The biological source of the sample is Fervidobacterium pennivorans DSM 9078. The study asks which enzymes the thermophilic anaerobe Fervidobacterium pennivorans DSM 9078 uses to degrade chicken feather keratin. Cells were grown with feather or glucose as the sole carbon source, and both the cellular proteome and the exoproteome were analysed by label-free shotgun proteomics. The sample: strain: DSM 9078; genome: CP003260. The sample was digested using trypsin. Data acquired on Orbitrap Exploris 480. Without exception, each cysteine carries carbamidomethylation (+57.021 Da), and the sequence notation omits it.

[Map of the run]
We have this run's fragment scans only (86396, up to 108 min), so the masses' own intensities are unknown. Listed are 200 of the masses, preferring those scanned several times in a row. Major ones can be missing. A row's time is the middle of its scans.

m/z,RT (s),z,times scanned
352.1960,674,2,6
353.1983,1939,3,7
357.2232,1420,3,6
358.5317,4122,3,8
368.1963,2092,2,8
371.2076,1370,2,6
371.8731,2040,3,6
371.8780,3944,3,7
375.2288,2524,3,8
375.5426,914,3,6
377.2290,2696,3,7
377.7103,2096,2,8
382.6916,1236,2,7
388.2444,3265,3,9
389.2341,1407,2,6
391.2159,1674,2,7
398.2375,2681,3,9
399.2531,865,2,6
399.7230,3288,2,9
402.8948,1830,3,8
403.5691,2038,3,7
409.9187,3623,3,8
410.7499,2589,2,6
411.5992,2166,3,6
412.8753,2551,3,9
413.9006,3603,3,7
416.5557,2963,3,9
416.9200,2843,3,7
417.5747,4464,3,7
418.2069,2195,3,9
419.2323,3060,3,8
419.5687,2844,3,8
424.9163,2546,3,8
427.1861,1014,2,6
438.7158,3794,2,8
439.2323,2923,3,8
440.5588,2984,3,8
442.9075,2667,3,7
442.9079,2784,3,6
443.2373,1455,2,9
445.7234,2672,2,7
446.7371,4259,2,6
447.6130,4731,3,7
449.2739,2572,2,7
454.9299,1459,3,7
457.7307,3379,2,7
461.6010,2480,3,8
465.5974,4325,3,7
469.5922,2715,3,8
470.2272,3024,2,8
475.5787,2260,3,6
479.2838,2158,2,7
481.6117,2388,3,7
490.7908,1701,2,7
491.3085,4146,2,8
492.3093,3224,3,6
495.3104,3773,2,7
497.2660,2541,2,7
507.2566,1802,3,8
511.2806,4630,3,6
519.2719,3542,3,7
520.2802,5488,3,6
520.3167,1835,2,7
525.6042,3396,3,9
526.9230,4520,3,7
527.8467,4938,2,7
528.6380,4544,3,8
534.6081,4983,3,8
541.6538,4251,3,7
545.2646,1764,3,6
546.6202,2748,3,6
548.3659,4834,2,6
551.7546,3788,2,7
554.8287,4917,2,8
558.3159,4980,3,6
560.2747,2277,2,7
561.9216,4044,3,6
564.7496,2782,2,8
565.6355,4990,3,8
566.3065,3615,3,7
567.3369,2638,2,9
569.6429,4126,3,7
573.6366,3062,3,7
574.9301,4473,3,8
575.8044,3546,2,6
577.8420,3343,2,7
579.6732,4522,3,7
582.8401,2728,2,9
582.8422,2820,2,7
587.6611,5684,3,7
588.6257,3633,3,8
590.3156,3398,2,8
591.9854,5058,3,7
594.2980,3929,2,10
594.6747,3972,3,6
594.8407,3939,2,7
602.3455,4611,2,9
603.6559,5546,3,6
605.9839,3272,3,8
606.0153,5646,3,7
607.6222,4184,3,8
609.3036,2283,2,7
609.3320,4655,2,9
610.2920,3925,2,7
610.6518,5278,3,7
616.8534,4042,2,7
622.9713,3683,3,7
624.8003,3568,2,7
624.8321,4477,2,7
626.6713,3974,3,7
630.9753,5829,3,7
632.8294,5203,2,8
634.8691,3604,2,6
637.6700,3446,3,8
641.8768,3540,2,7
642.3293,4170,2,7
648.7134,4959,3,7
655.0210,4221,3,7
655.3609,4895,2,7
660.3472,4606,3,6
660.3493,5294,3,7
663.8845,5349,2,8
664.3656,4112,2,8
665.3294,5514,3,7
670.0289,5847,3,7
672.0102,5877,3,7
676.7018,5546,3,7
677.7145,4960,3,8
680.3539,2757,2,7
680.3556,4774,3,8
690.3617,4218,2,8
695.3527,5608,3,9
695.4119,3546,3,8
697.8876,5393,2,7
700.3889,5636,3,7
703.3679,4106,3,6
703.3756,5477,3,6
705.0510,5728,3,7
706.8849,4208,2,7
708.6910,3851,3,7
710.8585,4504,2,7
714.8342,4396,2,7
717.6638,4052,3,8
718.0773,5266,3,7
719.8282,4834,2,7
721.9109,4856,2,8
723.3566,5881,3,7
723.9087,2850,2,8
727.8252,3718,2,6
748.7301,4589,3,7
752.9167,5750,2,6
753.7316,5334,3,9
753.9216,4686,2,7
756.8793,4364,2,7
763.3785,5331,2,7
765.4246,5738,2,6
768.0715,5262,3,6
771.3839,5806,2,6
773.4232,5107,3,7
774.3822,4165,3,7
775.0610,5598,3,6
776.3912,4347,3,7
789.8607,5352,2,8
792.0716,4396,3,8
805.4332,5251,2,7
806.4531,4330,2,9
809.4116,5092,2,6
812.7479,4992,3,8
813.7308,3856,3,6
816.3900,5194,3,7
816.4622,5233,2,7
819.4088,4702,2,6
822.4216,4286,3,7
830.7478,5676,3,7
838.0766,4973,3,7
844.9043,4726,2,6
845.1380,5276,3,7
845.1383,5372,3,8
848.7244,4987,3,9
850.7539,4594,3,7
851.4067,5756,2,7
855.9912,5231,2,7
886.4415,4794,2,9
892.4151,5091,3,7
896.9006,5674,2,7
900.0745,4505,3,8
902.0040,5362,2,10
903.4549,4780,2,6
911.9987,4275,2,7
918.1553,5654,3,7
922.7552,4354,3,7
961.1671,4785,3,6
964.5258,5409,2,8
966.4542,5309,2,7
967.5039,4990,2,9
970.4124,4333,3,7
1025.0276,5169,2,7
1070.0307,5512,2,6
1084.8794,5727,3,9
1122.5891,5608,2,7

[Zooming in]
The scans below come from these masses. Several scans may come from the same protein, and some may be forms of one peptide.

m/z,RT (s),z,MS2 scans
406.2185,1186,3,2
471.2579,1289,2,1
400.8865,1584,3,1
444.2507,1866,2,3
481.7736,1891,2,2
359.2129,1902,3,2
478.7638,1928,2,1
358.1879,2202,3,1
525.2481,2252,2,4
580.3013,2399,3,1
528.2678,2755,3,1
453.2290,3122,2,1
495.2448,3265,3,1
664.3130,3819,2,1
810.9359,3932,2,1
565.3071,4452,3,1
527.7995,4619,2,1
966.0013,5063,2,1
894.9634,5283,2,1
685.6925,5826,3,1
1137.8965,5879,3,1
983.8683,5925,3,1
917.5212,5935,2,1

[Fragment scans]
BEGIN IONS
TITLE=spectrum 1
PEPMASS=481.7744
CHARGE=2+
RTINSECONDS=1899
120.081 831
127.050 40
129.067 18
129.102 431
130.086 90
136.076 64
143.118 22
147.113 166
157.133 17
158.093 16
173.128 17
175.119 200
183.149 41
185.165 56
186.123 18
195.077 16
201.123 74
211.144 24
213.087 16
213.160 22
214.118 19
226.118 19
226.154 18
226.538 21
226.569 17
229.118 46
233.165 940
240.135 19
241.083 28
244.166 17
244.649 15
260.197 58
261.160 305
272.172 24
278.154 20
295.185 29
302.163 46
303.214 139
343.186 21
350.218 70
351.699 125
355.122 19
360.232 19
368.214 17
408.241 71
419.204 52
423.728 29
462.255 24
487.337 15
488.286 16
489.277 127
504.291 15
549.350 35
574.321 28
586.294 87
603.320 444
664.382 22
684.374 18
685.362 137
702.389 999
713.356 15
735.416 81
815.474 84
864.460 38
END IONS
Leading candidate: FIVNGEKR (prob. 0.99)
Interpreted peaks: y1 = 175.12 | y2 = 303.21 | y4 = 489.28 | y5 = 603.32 | y5 2+ = 302.16 | y6 = 702.39 | y6 2+ = 351.70 | y7 = 815.47 | y7 2+ = 408.24 | b2 = 261.16 | b3 = 360.23 | y1-NH3 = 158.09 | y5-NH3 = 586.29 | y6-H2O = 684.37 | y6-NH3 = 685.36 | y6-NH3 2+ = 343.19 | a2 = 233.17 | IV-CO internal = 185.17 | VN-CO internal = 186.12 | IV internal = 213.16 | VN internal = 214.12 | immonium F = 120.08

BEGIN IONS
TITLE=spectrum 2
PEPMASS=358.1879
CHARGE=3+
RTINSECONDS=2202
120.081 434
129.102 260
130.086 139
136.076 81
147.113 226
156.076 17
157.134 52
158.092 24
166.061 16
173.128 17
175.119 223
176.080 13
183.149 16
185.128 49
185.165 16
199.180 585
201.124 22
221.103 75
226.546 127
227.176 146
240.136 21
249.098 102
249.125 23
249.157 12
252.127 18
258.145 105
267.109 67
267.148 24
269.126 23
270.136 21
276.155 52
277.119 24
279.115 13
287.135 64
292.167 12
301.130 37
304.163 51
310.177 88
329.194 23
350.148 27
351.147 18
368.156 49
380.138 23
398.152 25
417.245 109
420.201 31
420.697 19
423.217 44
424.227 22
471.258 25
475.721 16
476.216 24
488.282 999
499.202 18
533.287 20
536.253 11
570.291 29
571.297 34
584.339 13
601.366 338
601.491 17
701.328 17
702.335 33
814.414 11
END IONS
Leading candidate: MKFENIYK (prob. 0.70)
Interpreted peaks: y1 = 147.11 | y2 = 310.18 | y7 2+ = 471.26 | b4 = 536.25 | y1-H2O = 129.10 | y1-NH3 = 130.09 | y2-H2O = 292.17 | immonium F = 120.08 | immonium Y = 136.08

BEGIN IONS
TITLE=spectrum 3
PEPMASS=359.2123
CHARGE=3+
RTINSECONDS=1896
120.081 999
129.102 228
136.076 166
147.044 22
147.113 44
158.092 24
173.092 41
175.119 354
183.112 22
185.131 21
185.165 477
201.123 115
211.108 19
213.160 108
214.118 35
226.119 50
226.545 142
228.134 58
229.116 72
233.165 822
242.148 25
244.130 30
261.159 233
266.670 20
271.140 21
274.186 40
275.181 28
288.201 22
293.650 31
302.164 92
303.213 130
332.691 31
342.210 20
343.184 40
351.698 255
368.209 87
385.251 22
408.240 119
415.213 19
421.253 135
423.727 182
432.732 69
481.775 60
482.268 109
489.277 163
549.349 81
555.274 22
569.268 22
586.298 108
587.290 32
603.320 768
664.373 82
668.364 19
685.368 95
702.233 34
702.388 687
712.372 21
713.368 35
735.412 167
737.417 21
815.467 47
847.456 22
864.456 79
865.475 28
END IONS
Against scan 1, the neutral mass is about 113.08 Da heavier. The peaks in common include scan 1's y2, y4, y5, y5 2+, y6, y6 2+, y7 and y7 2+.
Leading candidate: LFIVNGEKR (prob. 0.99)
Interpreted peaks: y1 = 175.12 | y2 = 303.21 | y4 = 489.28 | y5 = 603.32 | y5 2+ = 302.16 | y6 = 702.39 | y6 2+ = 351.70 | y7 = 815.47 | y7 2+ = 408.24 | y8 2+ = 481.78 | b2 = 261.16 | y1-NH3 = 158.09 | y5-NH3 = 586.30 | y5-NH3 2+ = 293.65 | y6-NH3 = 685.37 | y6-NH3 2+ = 343.18 | a2 = 233.17 | VN internal = 214.12 | VNG internal = 271.14 | immonium F = 120.08
Another precursor seems to contribute: IVEADKFVR [z=3] - b2 = 213.16 | y2 = 274.19 | y3 = 421.25 | y4 = 549.35 | y5 = 664.37 | y6 = 735.41 | y7 = 864.46

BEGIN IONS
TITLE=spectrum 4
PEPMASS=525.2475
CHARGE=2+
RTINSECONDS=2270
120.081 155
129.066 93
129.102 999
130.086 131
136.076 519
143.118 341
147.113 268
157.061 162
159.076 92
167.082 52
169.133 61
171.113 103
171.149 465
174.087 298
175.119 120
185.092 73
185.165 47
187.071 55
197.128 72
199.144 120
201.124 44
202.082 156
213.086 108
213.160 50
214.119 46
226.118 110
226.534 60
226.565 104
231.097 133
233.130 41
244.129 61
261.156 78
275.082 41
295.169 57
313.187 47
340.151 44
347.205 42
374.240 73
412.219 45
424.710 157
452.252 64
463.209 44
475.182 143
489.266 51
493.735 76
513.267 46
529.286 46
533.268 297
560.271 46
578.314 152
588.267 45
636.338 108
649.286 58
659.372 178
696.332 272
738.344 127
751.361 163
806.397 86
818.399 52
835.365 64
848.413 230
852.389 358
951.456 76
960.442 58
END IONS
Leading candidate: NSPDFDLNK (prob. 0.99)
Interpreted peaks: y1 = 147.11 | y2 = 261.16 | y3 = 374.24 | y4 = 489.27 | y5 = 636.34 | y6 = 751.36 | y7 = 848.41 | y7 2+ = 424.71 | b2 = 202.08 | y1-H2O = 129.10 | y1-NH3 = 130.09 | y2-NH3 = 244.13 | a2 = 174.09 | PDFD internal = 475.18 | PDFDL internal = 588.27 | immonium F = 120.08

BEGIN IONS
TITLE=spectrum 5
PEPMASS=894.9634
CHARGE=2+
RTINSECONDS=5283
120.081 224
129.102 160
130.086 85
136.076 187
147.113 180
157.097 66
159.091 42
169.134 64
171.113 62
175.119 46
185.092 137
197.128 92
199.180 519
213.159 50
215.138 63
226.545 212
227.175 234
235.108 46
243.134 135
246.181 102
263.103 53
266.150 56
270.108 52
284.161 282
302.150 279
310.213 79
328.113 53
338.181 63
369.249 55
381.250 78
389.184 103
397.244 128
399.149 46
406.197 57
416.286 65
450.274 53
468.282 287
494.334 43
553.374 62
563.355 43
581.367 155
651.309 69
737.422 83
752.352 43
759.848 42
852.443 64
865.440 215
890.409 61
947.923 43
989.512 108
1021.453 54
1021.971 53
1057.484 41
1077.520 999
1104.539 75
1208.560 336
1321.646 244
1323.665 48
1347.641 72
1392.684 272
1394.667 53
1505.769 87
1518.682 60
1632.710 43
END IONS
Leading candidate: SPVIALMPDITPSEYR (prob. 0.99)
Interpreted peaks: y1 = 175.12 | y2 = 338.18 | y5 = 651.31 | y6 = 752.35 | y7 = 865.44 | y9 = 1077.52 | y10 = 1208.56 | y11 = 1321.65 | y12 = 1392.68 | y13 = 1505.77 | b2 = 185.09 | b3 = 284.16 | b4 = 397.24 | b5 = 468.28 | b6 = 581.37 | b3-H2O = 266.15 | b5-H2O = 450.27 | b6-H2O = 563.36 | a2 = 157.10 | a4 = 369.25 | a6 = 553.37 | PV-CO internal = 169.13 | PV internal = 197.13 | VI internal = 213.16 | IT internal = 215.14 | PVI internal = 310.21 | PVIA internal = 381.25 | PVIAL internal = 494.33 | immonium Y = 136.08
Another precursor seems to contribute: LLENTAFDFNGNGWDHDTGYGLVK [z=3] - y1 = 147.11 | b2 = 227.18 | y2 = 246.18 | y4 = 416.29 | y7 = 737.42 | y8 = 852.44 | y9 = 989.51 | y10 = 1104.54 | y12 = 1347.64

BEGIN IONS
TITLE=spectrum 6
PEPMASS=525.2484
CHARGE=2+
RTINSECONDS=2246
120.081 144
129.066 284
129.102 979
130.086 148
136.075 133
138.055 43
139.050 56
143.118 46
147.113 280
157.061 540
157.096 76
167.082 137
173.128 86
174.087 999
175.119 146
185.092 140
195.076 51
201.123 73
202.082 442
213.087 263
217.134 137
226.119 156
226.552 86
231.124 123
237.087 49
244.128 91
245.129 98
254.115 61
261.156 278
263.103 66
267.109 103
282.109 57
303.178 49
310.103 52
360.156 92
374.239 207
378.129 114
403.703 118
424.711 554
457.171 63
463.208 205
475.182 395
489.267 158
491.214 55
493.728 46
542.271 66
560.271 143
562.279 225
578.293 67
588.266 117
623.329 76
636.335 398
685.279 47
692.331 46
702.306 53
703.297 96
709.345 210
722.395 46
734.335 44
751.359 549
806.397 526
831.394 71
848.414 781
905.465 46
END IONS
The same precursor as scan 4 and at about the same time. Shared peaks include scan 4's y1, y2, y3, y4, y5, y6, y7 and y7 2+.
Leading candidate: NSPDFDLNK (prob. 0.99)
Interpreted peaks: y1 = 147.11 | y2 = 261.16 | y3 = 374.24 | y4 = 489.27 | y5 = 636.34 | y6 = 751.36 | y7 = 848.41 | y7 2+ = 424.71 | b2 = 202.08 | y1-H2O = 129.10 | y1-NH3 = 130.09 | y2-NH3 = 244.13 | y6-NH3 = 734.34 | y7-NH3 = 831.39 | b3-NH3 = 282.11 | a2 = 174.09 | SP-CO internal = 157.10 | SP-H2O internal = 167.08 | SP internal = 185.09 | PD internal = 213.09 | DF internal = 263.10 | PDF internal = 360.16 | DFD internal = 378.13 | PDFD internal = 475.18 | DFDL internal = 491.21 | PDFDL internal = 588.27 | PDFDLN internal = 702.31 | immonium F = 120.08

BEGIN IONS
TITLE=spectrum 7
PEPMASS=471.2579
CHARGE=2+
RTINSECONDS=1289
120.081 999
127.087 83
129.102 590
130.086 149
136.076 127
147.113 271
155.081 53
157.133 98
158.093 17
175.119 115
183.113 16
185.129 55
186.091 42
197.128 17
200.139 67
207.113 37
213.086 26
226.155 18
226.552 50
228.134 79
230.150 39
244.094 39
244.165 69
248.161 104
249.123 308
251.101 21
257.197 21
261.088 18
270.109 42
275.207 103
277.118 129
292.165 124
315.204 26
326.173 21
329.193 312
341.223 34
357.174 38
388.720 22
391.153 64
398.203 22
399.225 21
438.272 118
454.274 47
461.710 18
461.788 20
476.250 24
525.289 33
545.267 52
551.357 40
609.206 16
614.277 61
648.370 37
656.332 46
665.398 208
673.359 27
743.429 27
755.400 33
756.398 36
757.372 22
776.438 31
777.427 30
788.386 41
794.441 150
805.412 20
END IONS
Leading candidate: FENIYKK (prob. 0.99)
Interpreted peaks: y1 = 147.11 | y2 = 275.21 | y3 = 438.27 | y4 = 551.36 | y5 = 665.40 | y6 = 794.44 | b2 = 277.12 | b6 2+ = 398.20 | y1-H2O = 129.10 | y1-NH3 = 130.09 | y2-H2O = 257.20 | y5-NH3 = 648.37 | y6-H2O 2+ = 388.72 | a2 = 249.12 | NI-CO internal = 200.14 | NI internal = 228.13 | EN internal = 244.09 | YK internal = 292.17 | ENI internal = 357.17 | immonium F = 120.08 | immonium Y = 136.08

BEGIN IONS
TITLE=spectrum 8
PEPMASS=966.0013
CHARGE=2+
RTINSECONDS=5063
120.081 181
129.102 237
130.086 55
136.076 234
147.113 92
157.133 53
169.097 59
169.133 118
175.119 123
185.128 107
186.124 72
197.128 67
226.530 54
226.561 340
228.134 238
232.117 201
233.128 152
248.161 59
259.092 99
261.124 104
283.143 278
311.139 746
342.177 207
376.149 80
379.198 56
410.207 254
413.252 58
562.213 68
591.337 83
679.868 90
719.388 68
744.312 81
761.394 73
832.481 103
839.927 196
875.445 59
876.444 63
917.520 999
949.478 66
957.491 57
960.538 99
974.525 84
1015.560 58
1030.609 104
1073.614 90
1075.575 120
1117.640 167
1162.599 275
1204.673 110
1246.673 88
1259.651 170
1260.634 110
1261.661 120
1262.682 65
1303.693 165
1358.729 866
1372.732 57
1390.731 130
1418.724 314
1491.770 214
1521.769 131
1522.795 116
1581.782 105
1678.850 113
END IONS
Leading candidate: YFVYPVSTSNIETVVGR (prob. 0.99)
Interpreted peaks: y1 = 175.12 | y9 = 974.53 | y10 = 1075.58 | y11 = 1162.60 | y12 = 1261.66 | y13 = 1358.73 | y13 2+ = 679.87 | y14 = 1521.77 | y14 2+ = 761.39 | b2 = 311.14 | b3 = 410.21 | y4-NH3 = 413.25 | a2 = 283.14 | immonium F = 120.08 | immonium Y = 136.08

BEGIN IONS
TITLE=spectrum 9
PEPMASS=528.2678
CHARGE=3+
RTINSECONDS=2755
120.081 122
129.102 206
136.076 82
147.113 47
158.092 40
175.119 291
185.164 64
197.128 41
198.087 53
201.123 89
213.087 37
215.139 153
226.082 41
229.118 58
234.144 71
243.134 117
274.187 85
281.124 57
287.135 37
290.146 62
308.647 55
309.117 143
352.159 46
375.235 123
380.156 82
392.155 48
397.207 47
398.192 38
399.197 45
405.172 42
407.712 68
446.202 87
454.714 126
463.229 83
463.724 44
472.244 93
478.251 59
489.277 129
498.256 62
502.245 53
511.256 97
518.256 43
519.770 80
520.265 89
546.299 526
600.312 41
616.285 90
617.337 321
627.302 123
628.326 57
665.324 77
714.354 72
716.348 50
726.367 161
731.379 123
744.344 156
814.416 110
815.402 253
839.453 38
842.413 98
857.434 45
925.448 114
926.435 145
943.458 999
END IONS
Leading candidate: VRDMNQLVETYSK (prob. 0.99)
Interpreted peaks: y1 = 147.11 | y2 = 234.14 | y3 = 397.21 | y4 = 498.26 | y5 = 627.30 | y6 = 726.37 | y7 = 839.45 | b4 = 502.25 | b5 = 616.29 | b5 2+ = 308.65 | b6 = 744.34 | b7 = 857.43 | y1-H2O = 129.10 | b2-NH3 2+ = 120.08 | a6 = 716.35 | immonium Y = 136.08

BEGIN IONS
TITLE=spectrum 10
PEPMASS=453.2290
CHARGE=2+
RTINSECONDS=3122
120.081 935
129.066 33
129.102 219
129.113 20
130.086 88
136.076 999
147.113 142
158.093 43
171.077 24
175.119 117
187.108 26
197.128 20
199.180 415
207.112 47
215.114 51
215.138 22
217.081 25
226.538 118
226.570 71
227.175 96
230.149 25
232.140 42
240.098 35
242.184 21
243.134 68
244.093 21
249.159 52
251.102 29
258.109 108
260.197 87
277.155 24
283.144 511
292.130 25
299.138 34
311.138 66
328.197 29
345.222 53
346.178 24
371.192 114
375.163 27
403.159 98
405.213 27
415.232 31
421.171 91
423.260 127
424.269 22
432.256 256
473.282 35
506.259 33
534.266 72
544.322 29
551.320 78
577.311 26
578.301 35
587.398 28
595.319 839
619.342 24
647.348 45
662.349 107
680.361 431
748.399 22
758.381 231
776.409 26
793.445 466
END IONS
Leading candidate: FYYSLGR (prob. 0.99)
Interpreted peaks: y1 = 175.12 | y2 = 232.14 | y3 = 345.22 | y4 = 432.26 | y5 = 595.32 | y6 = 758.38 | b2 = 311.14 | y1-NH3 = 158.09 | y2-NH3 = 215.11 | y3-NH3 = 328.20 | y4-NH3 = 415.23 | y5-H2O = 577.31 | a2 = 283.14 | YS internal = 251.10 | immonium F = 120.08 | immonium R = 129.11 | immonium Y = 136.08

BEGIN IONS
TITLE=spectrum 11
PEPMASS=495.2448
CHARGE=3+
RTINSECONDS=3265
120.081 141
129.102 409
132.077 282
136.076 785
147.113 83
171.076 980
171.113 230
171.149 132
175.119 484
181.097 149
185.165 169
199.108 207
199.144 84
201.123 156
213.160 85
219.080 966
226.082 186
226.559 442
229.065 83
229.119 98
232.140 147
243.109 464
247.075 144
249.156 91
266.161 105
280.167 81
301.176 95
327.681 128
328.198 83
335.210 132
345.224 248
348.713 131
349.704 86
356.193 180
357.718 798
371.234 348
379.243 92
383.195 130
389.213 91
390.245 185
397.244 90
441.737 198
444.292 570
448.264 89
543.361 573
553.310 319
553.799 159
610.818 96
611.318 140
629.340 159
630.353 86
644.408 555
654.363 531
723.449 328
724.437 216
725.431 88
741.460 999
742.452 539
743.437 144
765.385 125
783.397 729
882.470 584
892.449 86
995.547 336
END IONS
Leading candidate: DMNQLVETYSKR (prob. 0.99)
Interpreted peaks: y1 = 175.12 | y3 = 390.25 | y4 = 553.31 | y5 = 654.36 | y5 2+ = 327.68 | y6 = 783.40 | y7 = 882.47 | y7 2+ = 441.74 | y8 = 995.55 | b2 = 247.08 | y6-H2O = 765.39 | y6-H2O 2+ = 383.20 | y9-NH3 2+ = 553.80 | y10-NH3 2+ = 610.82 | b2-H2O = 229.07 | a2 = 219.08 | NQL internal = 356.19 | immonium Y = 136.08 | y10-NH3 2+ M+1 = 611.32
Another precursor seems to contribute: HKLSYLPTVVLGR [z=3] - y2 = 232.14 | b2 = 266.16 | y3 = 345.22 | b3 = 379.24 | y4 = 444.29 | y5 = 543.36 | b5 = 629.34 | y6 = 644.41 | y7 = 741.46

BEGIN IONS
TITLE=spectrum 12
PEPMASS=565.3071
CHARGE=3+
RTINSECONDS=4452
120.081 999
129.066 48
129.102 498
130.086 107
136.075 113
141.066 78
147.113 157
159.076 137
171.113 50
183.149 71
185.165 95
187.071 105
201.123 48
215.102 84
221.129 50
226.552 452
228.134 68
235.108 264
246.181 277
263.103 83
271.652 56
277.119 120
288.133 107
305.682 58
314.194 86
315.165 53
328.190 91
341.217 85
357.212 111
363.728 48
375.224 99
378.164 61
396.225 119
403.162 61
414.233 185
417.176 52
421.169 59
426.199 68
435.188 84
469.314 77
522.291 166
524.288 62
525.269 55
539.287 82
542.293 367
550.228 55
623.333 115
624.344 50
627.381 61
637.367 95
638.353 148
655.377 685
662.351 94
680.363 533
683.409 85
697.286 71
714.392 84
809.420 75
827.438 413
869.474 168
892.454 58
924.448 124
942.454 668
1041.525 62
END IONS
Leading candidate: unknown
Seems to contain ions of: GEKVQLVDFGTFEVK [z=3] - y1 = 147.11 | b2 = 187.07 | y2 = 246.18 | b3 = 315.17 | y3 = 375.22 | b4 = 414.23 | y4 = 522.29 | b5 = 542.29 | b6 = 655.38 | y6 = 680.36 | b8 = 869.47 | y8 = 942.45 | y9 = 1041.53

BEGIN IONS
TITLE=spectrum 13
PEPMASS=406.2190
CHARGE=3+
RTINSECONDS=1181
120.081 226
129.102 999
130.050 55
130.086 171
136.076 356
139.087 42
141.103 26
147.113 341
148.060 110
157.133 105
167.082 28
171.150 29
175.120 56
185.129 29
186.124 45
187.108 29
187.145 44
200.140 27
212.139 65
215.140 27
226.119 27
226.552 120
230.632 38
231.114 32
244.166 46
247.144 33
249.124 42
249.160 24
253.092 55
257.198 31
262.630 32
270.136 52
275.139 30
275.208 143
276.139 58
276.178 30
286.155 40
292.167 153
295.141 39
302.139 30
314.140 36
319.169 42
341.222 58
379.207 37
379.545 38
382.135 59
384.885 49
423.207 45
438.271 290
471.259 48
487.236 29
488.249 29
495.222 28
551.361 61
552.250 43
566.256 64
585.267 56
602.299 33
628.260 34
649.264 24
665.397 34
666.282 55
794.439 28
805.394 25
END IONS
Relative to scan 7, this peptide measures about 275.13 Da heavier. Recurring here: scan 7's y1, y2, y3, y4, y5 and y6. Moved by the same mass: scan 7's b2 to 552.25 (b4 here).
Leading candidate: M[+15.9949]KFENIYKK (prob. 0.99)
Interpreted peaks: y1 = 147.11 | y2 = 275.21 | y3 = 438.27 | y4 = 551.36 | y4 2+ = 276.18 | y5 = 665.40 | y6 = 794.44 | y7 2+ = 471.26 | b2 = 276.14 | b3 = 423.21 | b4 = 552.25 | b5 = 666.28 | y1-H2O = 129.10 | y1-NH3 = 130.09 | y2-H2O = 257.20 | b2-CH4SO = 212.14 | b4-CH4SO = 488.25 | b5-NH3 = 649.26 | parent-CH4SO 3+ = 384.89 | immonium F = 120.08 | immonium Y = 136.08

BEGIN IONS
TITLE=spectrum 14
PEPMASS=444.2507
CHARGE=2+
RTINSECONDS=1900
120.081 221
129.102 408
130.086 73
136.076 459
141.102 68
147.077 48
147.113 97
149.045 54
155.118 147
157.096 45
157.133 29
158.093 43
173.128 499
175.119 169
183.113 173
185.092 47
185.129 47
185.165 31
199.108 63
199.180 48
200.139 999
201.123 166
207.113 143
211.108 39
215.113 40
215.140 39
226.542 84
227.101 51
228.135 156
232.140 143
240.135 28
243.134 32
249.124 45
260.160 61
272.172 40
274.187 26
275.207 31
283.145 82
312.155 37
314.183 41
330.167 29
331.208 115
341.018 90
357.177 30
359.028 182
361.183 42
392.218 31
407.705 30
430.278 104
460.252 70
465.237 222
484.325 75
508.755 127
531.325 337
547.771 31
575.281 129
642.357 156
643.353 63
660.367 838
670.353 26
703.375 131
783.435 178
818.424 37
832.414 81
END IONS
Leading candidate: NIETVVGR (prob. 0.99)
Interpreted peaks: y1 = 175.12 | y2 = 232.14 | y3 = 331.21 | y4 = 430.28 | y5 = 531.33 | y6 = 660.37 | b2 = 228.14 | b3 = 357.18 | y1-NH3 = 158.09 | y2-NH3 = 215.11 | y3-NH3 = 314.18 | y6-H2O = 642.36 | b2-NH3 = 211.11 | a2 = 200.14 | ETV-H2O internal = 312.16 | ETV internal = 330.17

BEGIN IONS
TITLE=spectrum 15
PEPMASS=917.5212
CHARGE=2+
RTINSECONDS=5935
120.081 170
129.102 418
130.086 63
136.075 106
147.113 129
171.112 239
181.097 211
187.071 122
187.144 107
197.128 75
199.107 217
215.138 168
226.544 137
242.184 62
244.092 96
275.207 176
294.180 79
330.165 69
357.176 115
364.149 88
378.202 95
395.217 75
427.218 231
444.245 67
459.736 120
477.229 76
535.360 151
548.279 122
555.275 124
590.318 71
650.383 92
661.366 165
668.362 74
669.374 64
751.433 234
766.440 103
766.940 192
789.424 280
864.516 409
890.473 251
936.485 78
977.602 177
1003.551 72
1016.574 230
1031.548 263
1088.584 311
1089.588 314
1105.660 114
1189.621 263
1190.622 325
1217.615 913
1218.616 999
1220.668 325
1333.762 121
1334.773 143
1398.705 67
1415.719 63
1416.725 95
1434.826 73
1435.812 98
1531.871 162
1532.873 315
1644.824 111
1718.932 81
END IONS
Leading candidate: TIYVIDIPPTIFINSK (prob. 0.55)
Interpreted peaks: y1 = 147.11 | y9 = 1016.57 | b2 = 215.14 | b3 = 378.20 | y1-H2O = 129.10 | y1-NH3 = 130.09 | y4-NH3 = 444.25 | y5-H2O = 590.32 | b2-H2O = 197.13 | a2 = 187.14 | immonium F = 120.08 | immonium Y = 136.08
Another precursor seems to contribute: VRYELQEIGEPTLDQILTDFLKK [z=3] - y2 = 275.21 | y4 = 535.36 | b4 = 548.28 | y5 = 650.38 | b5 = 661.37 | y6 = 751.43 | b6 = 789.42 | y7 = 864.52 | y8 = 977.60 | b8 = 1031.55 | y9 = 1105.66 | b10 = 1217.62 | b12 = 1415.72 | y12 = 1434.83 | y13 = 1531.87

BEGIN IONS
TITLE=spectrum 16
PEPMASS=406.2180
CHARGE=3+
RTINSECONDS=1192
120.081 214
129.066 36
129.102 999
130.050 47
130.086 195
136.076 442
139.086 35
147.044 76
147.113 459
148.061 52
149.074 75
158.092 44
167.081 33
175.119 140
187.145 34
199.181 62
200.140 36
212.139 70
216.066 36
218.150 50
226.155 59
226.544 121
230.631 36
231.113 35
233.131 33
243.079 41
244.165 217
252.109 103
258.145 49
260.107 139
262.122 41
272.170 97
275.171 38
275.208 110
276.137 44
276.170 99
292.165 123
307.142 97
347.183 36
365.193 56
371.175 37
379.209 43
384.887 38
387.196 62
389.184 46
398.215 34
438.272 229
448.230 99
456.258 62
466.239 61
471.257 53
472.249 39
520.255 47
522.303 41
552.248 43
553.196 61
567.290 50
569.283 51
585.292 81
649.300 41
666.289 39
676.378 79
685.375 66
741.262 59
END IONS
The same precursor as scan 13 and at about the same time. Recurring here: scan 13's b2, b4, b5, y1, y2, y3 and y7 2+.
Leading candidate: M[+15.9949]KFENIYKK (prob. 0.99)
Interpreted peaks: y1 = 147.11 | y2 = 275.21 | y3 = 438.27 | y7 2+ = 471.26 | b2 = 276.14 | b4 = 552.25 | b5 = 666.29 | y1-H2O = 129.10 | y1-NH3 = 130.09 | b2-CH4SO = 212.14 | parent-CH4SO 3+ = 384.89 | immonium F = 120.08 | immonium Y = 136.08

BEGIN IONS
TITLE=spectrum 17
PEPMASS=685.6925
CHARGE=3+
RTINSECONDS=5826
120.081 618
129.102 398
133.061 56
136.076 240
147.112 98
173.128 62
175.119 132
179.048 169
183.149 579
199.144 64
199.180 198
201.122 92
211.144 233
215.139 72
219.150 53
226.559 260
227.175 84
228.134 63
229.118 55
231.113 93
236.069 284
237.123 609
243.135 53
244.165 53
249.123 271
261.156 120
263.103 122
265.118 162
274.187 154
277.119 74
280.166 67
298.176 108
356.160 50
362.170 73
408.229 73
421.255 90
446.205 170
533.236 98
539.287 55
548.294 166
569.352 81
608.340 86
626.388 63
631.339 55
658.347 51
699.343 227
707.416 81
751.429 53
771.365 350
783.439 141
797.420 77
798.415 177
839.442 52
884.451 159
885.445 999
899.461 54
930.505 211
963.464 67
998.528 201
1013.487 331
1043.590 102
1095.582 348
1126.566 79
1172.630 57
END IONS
Leading candidate: TYLDEEKLNELVSIFNK (prob. 0.90)
Interpreted peaks: y1 = 147.11 | y2 = 261.16 | y3 = 408.23 | y5 = 608.34 | y6 = 707.42 | y14 2+ = 839.44 | b2 = 265.12 | y1-H2O = 129.10 | a2 = 237.12 | immonium F = 120.08 | immonium Y = 136.08
Another precursor seems to contribute: NLREEEIEIFVDFFKK [z=3] - b2 = 228.13 | b6 = 771.37 | y6 = 783.44 | b7 = 884.45 | y7 = 930.51 | b8 = 1013.49 | y8 = 1043.59 | y9 = 1172.63

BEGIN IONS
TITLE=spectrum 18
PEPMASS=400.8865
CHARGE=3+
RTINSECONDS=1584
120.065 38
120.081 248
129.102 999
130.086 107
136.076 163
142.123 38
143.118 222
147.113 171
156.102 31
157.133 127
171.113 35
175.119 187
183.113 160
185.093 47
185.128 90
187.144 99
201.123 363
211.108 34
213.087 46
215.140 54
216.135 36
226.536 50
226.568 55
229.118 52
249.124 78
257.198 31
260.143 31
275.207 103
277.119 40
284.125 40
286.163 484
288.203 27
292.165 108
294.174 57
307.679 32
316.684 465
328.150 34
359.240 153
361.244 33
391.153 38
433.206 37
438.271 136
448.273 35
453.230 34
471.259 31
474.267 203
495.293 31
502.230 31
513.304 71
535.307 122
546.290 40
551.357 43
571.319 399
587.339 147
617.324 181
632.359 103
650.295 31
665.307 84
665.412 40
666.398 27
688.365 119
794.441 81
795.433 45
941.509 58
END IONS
Against scan 16, this peptide measures about 15.99 Da lighter. Shared peaks include scan 16's y1, y2, y3 and y7 2+. Moved by the same mass: that scan's b2 to 260.14, b5 to 650.30.
Leading candidate: MKFENIYKK (prob. 0.99)
Interpreted peaks: y1 = 147.11 | y2 = 275.21 | y3 = 438.27 | y4 = 551.36 | y6 = 794.44 | y7 = 941.51 | y7 2+ = 471.26 | y8 2+ = 535.31 | b2 = 260.14 | b5 = 650.30 | y1-H2O = 129.10 | y1-NH3 = 130.09 | y2-H2O = 257.20 | immonium F = 120.08 | immonium Y = 136.08

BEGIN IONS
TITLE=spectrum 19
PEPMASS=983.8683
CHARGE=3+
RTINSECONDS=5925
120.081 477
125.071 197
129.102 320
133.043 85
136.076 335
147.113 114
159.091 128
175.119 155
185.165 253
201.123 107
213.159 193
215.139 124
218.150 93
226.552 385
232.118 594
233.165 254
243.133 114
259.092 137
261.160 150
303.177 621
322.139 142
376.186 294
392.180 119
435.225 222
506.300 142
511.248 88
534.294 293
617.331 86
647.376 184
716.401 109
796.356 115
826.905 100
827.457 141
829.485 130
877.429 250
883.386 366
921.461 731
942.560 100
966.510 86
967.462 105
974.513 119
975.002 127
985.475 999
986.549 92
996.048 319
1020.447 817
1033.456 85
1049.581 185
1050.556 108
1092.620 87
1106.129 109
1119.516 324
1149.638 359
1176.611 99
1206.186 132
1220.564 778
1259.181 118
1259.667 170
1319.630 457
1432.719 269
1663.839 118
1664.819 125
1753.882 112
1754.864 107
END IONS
Leading candidate: FLDYLSLQSQITALRPESAITEAALAK (prob. 0.90)
Interpreted peaks: y1 = 147.11 | y2 = 218.15 | y20 2+ = 1049.58 | y21 2+ = 1106.13 | y22 2+ = 1149.64 | y23 2+ = 1206.19 | b2 = 261.16 | b3 = 376.19 | y1-H2O = 129.10 | y2-NH3 = 201.12 | a2 = 233.17 | immonium F = 120.08 | immonium Y = 136.08

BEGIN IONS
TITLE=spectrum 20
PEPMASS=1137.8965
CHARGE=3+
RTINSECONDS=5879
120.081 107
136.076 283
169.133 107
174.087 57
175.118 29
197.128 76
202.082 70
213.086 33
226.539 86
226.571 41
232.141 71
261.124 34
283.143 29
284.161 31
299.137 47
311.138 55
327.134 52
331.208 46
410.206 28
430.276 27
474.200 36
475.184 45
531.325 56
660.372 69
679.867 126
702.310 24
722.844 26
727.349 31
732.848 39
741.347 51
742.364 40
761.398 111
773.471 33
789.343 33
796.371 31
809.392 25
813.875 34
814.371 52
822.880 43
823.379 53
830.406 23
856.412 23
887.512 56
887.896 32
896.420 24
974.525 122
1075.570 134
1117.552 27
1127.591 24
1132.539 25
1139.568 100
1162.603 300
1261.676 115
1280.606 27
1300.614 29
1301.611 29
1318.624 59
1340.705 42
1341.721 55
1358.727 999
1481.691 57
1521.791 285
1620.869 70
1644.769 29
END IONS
Compared with scan 8, the neutral mass is about 1480.68 Da heavier. The peaks in common include scan 8's y9, y10, y11, y12, y13, y13 2+, y14 and y14 2+.
Leading candidate: NSPDFDLNKTSVYYFVYPVSTSNIETVVGR (prob. 0.99)
Interpreted peaks: y1 = 175.12 | y2 = 232.14 | y3 = 331.21 | y4 = 430.28 | y5 = 531.33 | y6 = 660.37 | y9 = 974.53 | y10 = 1075.57 | y11 = 1162.60 | y12 = 1261.68 | y13 = 1358.73 | y13 2+ = 679.87 | y14 = 1521.79 | y14 2+ = 761.40 | y15 = 1620.87 | b2 = 202.08 | b3 = 299.14 | b7 = 789.34 | b10 = 1132.54 | b12 = 1318.62 | b13 = 1481.69 | b13 2+ = 741.35 | b14 = 1644.77 | b14 2+ = 822.88 | b15 2+ = 896.42 | y13-H2O = 1340.71 | y13-NH3 = 1341.72 | b12-H2O = 1300.61 | b12-NH3 = 1301.61 | b14-H2O 2+ = 813.88 | b14-NH3 2+ = 814.37 | b15-NH3 2+ = 887.90 | a2 = 174.09 | PV-CO internal = 169.13 | PV internal = 197.13 | PD internal = 213.09 | YP internal = 261.12 | YF-CO internal = 283.14 | PVS internal = 284.16 | YF internal = 311.14 | YY internal = 327.13 | YFV internal = 410.21 | YYF internal = 474.20 | PDFD internal = 475.18 | PDFDLN internal = 702.31 | immonium F = 120.08 | immonium Y = 136.08 | b14 2+ M+1 = 823.38

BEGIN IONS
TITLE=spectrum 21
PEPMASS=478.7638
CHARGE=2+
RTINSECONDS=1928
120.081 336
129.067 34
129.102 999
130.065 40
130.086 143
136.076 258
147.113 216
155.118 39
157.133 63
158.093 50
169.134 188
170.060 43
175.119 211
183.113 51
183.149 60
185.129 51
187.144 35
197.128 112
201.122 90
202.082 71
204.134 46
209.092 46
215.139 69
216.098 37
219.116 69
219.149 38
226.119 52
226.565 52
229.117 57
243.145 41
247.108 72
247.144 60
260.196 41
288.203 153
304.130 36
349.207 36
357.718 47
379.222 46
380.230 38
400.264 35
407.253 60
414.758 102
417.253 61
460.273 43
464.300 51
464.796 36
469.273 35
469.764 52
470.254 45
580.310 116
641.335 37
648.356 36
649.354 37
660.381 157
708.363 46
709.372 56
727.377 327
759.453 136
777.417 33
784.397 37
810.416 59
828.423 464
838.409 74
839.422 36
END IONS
Leading candidate: KTFYELR (prob. 0.99)
Interpreted peaks: y1 = 175.12 | y2 = 288.20 | y4 = 580.31 | y5 = 727.38 | y6 = 828.42 | y1-NH3 = 158.09 | y5-H2O = 709.37 | y6-H2O = 810.42 | parent-NH3 2+ = 470.25 | immonium F = 120.08 | immonium Y = 136.08

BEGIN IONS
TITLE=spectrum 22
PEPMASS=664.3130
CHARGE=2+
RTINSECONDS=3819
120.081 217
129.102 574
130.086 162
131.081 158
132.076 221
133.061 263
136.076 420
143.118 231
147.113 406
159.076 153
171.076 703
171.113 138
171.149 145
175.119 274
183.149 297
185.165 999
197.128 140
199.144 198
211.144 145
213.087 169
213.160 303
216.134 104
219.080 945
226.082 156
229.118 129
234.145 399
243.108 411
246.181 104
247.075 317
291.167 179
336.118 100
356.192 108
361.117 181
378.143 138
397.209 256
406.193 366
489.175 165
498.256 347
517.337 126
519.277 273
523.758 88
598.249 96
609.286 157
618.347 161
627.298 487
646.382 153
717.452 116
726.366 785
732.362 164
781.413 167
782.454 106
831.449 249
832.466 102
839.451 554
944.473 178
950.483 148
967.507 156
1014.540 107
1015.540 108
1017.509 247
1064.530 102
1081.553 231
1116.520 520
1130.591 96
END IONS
Relative to scan 11, this peptide measures about 156.10 Da lighter. The peaks in common include scan 11's b2. Shifted by that mass: scan 11's y3 to 234.15 (y2 here), y4 to 397.21 (y3 here), y5 to 498.26 (y4 here), y6 to 627.30 (y5 here), y7 to 726.37 (y6 here).
Leading candidate: DMNQLVETYSK (prob. 0.99)
Interpreted peaks: y1 = 147.11 | y2 = 234.15 | y3 = 397.21 | y4 = 498.26 | y5 = 627.30 | y6 = 726.37 | y7 = 839.45 | y8 = 967.51 | y9 = 1081.55 | b2 = 247.08 | b3 = 361.12 | b4 = 489.18 | y1-H2O = 129.10 | y1-NH3 = 130.09 | y2-H2O = 216.13 | y5-H2O = 609.29 | y8-NH3 = 950.48 | y9-NH3 = 1064.53 | a2 = 219.08 | NQL internal = 356.19 | immonium Y = 136.08

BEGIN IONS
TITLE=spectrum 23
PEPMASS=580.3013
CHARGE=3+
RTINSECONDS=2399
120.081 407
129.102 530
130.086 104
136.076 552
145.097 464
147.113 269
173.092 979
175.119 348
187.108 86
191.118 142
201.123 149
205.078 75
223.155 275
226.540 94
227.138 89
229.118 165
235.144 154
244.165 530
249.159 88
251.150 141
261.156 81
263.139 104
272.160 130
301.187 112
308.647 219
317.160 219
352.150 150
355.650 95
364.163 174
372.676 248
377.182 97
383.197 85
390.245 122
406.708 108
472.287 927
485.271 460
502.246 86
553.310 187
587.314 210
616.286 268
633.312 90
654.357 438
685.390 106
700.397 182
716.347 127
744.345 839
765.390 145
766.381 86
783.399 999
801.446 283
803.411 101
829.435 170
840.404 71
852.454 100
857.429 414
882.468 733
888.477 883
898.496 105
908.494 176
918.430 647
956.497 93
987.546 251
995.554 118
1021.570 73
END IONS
Against scan 9, this peptide measures about 156.10 Da heavier. The peaks in common include that scan's b4, b5, b5 2+, b6 and b7. Shifted by that mass: scan 9's y2 to 390.25 (y3 here), y3 to 553.31 (y4 here), y4 to 654.36 (y5 here), y5 to 783.40 (y6 here), y6 to 882.47 (y7 here).
Leading candidate: VRDMNQLVETYSKR (prob. 0.99)
Interpreted peaks: y1 = 175.12 | y3 = 390.25 | y4 = 553.31 | y5 = 654.36 | y6 = 783.40 | y7 = 882.47 | y8 = 995.55 | b4 = 502.25 | b5 = 616.29 | b5 2+ = 308.65 | b6 = 744.35 | b6 2+ = 372.68 | b7 = 857.43 | b8 = 956.50 | y6-H2O = 765.39 | y6-H2O 2+ = 383.20 | b2-NH3 2+ = 120.08 | b6-NH3 2+ = 364.16 | b7-NH3 = 840.40 | a6 = 716.35 | a7 = 829.44 | TYS internal = 352.15 | immonium Y = 136.08

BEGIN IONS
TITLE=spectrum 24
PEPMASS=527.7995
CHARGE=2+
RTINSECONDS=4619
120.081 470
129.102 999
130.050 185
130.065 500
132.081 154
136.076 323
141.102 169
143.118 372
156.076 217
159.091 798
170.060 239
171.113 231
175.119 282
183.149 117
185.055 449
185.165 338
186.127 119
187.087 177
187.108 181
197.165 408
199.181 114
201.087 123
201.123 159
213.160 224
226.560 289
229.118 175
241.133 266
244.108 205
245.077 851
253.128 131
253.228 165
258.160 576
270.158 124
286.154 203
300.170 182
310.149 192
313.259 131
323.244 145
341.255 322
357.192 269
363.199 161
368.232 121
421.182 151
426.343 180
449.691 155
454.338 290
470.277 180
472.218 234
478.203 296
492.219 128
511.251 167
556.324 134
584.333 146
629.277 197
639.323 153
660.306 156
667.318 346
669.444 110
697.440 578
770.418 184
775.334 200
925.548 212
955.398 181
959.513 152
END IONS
Leading candidate: unknown

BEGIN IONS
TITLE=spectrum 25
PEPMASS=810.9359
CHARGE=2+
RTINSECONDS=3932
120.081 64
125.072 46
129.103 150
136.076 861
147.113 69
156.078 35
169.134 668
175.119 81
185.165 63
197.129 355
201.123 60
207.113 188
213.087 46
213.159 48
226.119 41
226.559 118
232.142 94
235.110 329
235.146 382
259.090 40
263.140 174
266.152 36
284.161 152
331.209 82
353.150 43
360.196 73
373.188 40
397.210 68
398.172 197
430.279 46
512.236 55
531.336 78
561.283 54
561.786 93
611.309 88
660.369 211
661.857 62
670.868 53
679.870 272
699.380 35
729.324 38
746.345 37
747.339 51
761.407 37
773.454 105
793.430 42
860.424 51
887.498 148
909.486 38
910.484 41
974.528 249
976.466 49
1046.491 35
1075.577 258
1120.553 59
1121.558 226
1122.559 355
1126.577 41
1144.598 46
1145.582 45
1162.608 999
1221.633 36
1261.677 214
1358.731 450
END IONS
Against scan 8, the neutral mass is about 310.13 Da lighter. The peaks in common include that scan's y1, y9, y10, y11, y12, y13, y13 2+ and y14 2+.
Leading candidate: VYPVSTSNIETVVGR (prob. 0.99)
Interpreted peaks: y1 = 175.12 | y2 = 232.14 | y3 = 331.21 | y4 = 430.28 | y6 = 660.37 | y7 = 773.45 | y8 = 887.50 | y9 = 974.53 | y10 = 1075.58 | y11 = 1162.61 | y12 = 1261.68 | y13 = 1358.73 | y13 2+ = 679.87 | y14 2+ = 761.41 | b2 = 263.14 | b3 = 360.20 | y11-H2O = 1144.60 | y11-NH3 = 1145.58 | y13-H2O 2+ = 670.87 | a2 = 235.15 | PV-CO internal = 169.13 | PV internal = 197.13 | TV internal = 201.12 | PVS-H2O internal = 266.15 | PVS internal = 284.16 | immonium Y = 136.08

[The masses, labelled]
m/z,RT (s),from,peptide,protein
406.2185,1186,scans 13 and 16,M[+15.9949]KFENIYKK,Na+/melibiose symporter-like transporter (H9UB20)
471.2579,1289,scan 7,FENIYKK,Na+/melibiose symporter-like transporter (H9UB20)
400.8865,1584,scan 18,MKFENIYKK,Na+/melibiose symporter-like transporter (H9UB20)
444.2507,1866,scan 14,NIETVVGR,Transcriptional regulator (H9UC32)
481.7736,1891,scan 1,FIVNGEKR,Transcriptional regulator (H9UC32)
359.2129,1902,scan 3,LFIVNGEKR,Transcriptional regulator (H9UC32)
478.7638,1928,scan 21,KTFYELR,Na+/melibiose symporter-like transporter (H9UB20)
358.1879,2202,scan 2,MKFENIYK (uncertain),"Na+/melibiose symporter-like transporter (H9UB20), if the peptide is right"
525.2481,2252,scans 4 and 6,NSPDFDLNK,Transcriptional regulator (H9UC32)
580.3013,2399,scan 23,VRDMNQLVETYSKR,Transcriptional regulator (H9UC32)
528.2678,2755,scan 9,VRDMNQLVETYSK,Transcriptional regulator (H9UC32)
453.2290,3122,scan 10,FYYSLGR,Transcriptional regulator (H9UC32)
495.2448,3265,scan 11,DMNQLVETYSKR,Transcriptional regulator (H9UC32)
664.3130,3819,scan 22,DMNQLVETYSK,Transcriptional regulator (H9UC32)
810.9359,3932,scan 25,VYPVSTSNIETVVGR,Transcriptional regulator (H9UC32)
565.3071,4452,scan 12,unassigned,-
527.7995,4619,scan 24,unassigned,-
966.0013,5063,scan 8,YFVYPVSTSNIETVVGR,Transcriptional regulator (H9UC32)
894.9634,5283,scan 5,SPVIALMPDITPSEYR,Na+/melibiose symporter-like transporter (H9UB20)
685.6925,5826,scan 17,TYLDEEKLNELVSIFNK,Transcriptional regulator (H9UC32)
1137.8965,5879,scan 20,NSPDFDLNKTSVYYFVYPVSTSNIETVVGR,Transcriptional regulator (H9UC32)
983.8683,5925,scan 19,FLDYLSLQSQITALRPESAITEAALAK,Transcriptional regulator (H9UC32)
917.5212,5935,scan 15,TIYVIDIPPTIFINSK (uncertain),"Transcriptional regulator (H9UC32), if the peptide is right"

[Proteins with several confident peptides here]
- Scans 1, 3, 4, 6, 8, 9, 10, 11, 14, 17, 19, 20, 22, 23 and 25: 14 peptides of Transcriptional regulator (Ferpe_0965, H9UC32). These scans cover residues 47-76, 82-90, 148-161, 165-198 and 226-242 of its 242 residues. Scan 15 may belong here too.
- Scans 5, 7, 13, 16, 18 and 21: 4 peptides of Na+/melibiose symporter-like transporter (Ferpe_0582, H9UB20). These scans cover residues 126-141 and 207-221 of its 424 residues. Scan 2 may belong here too.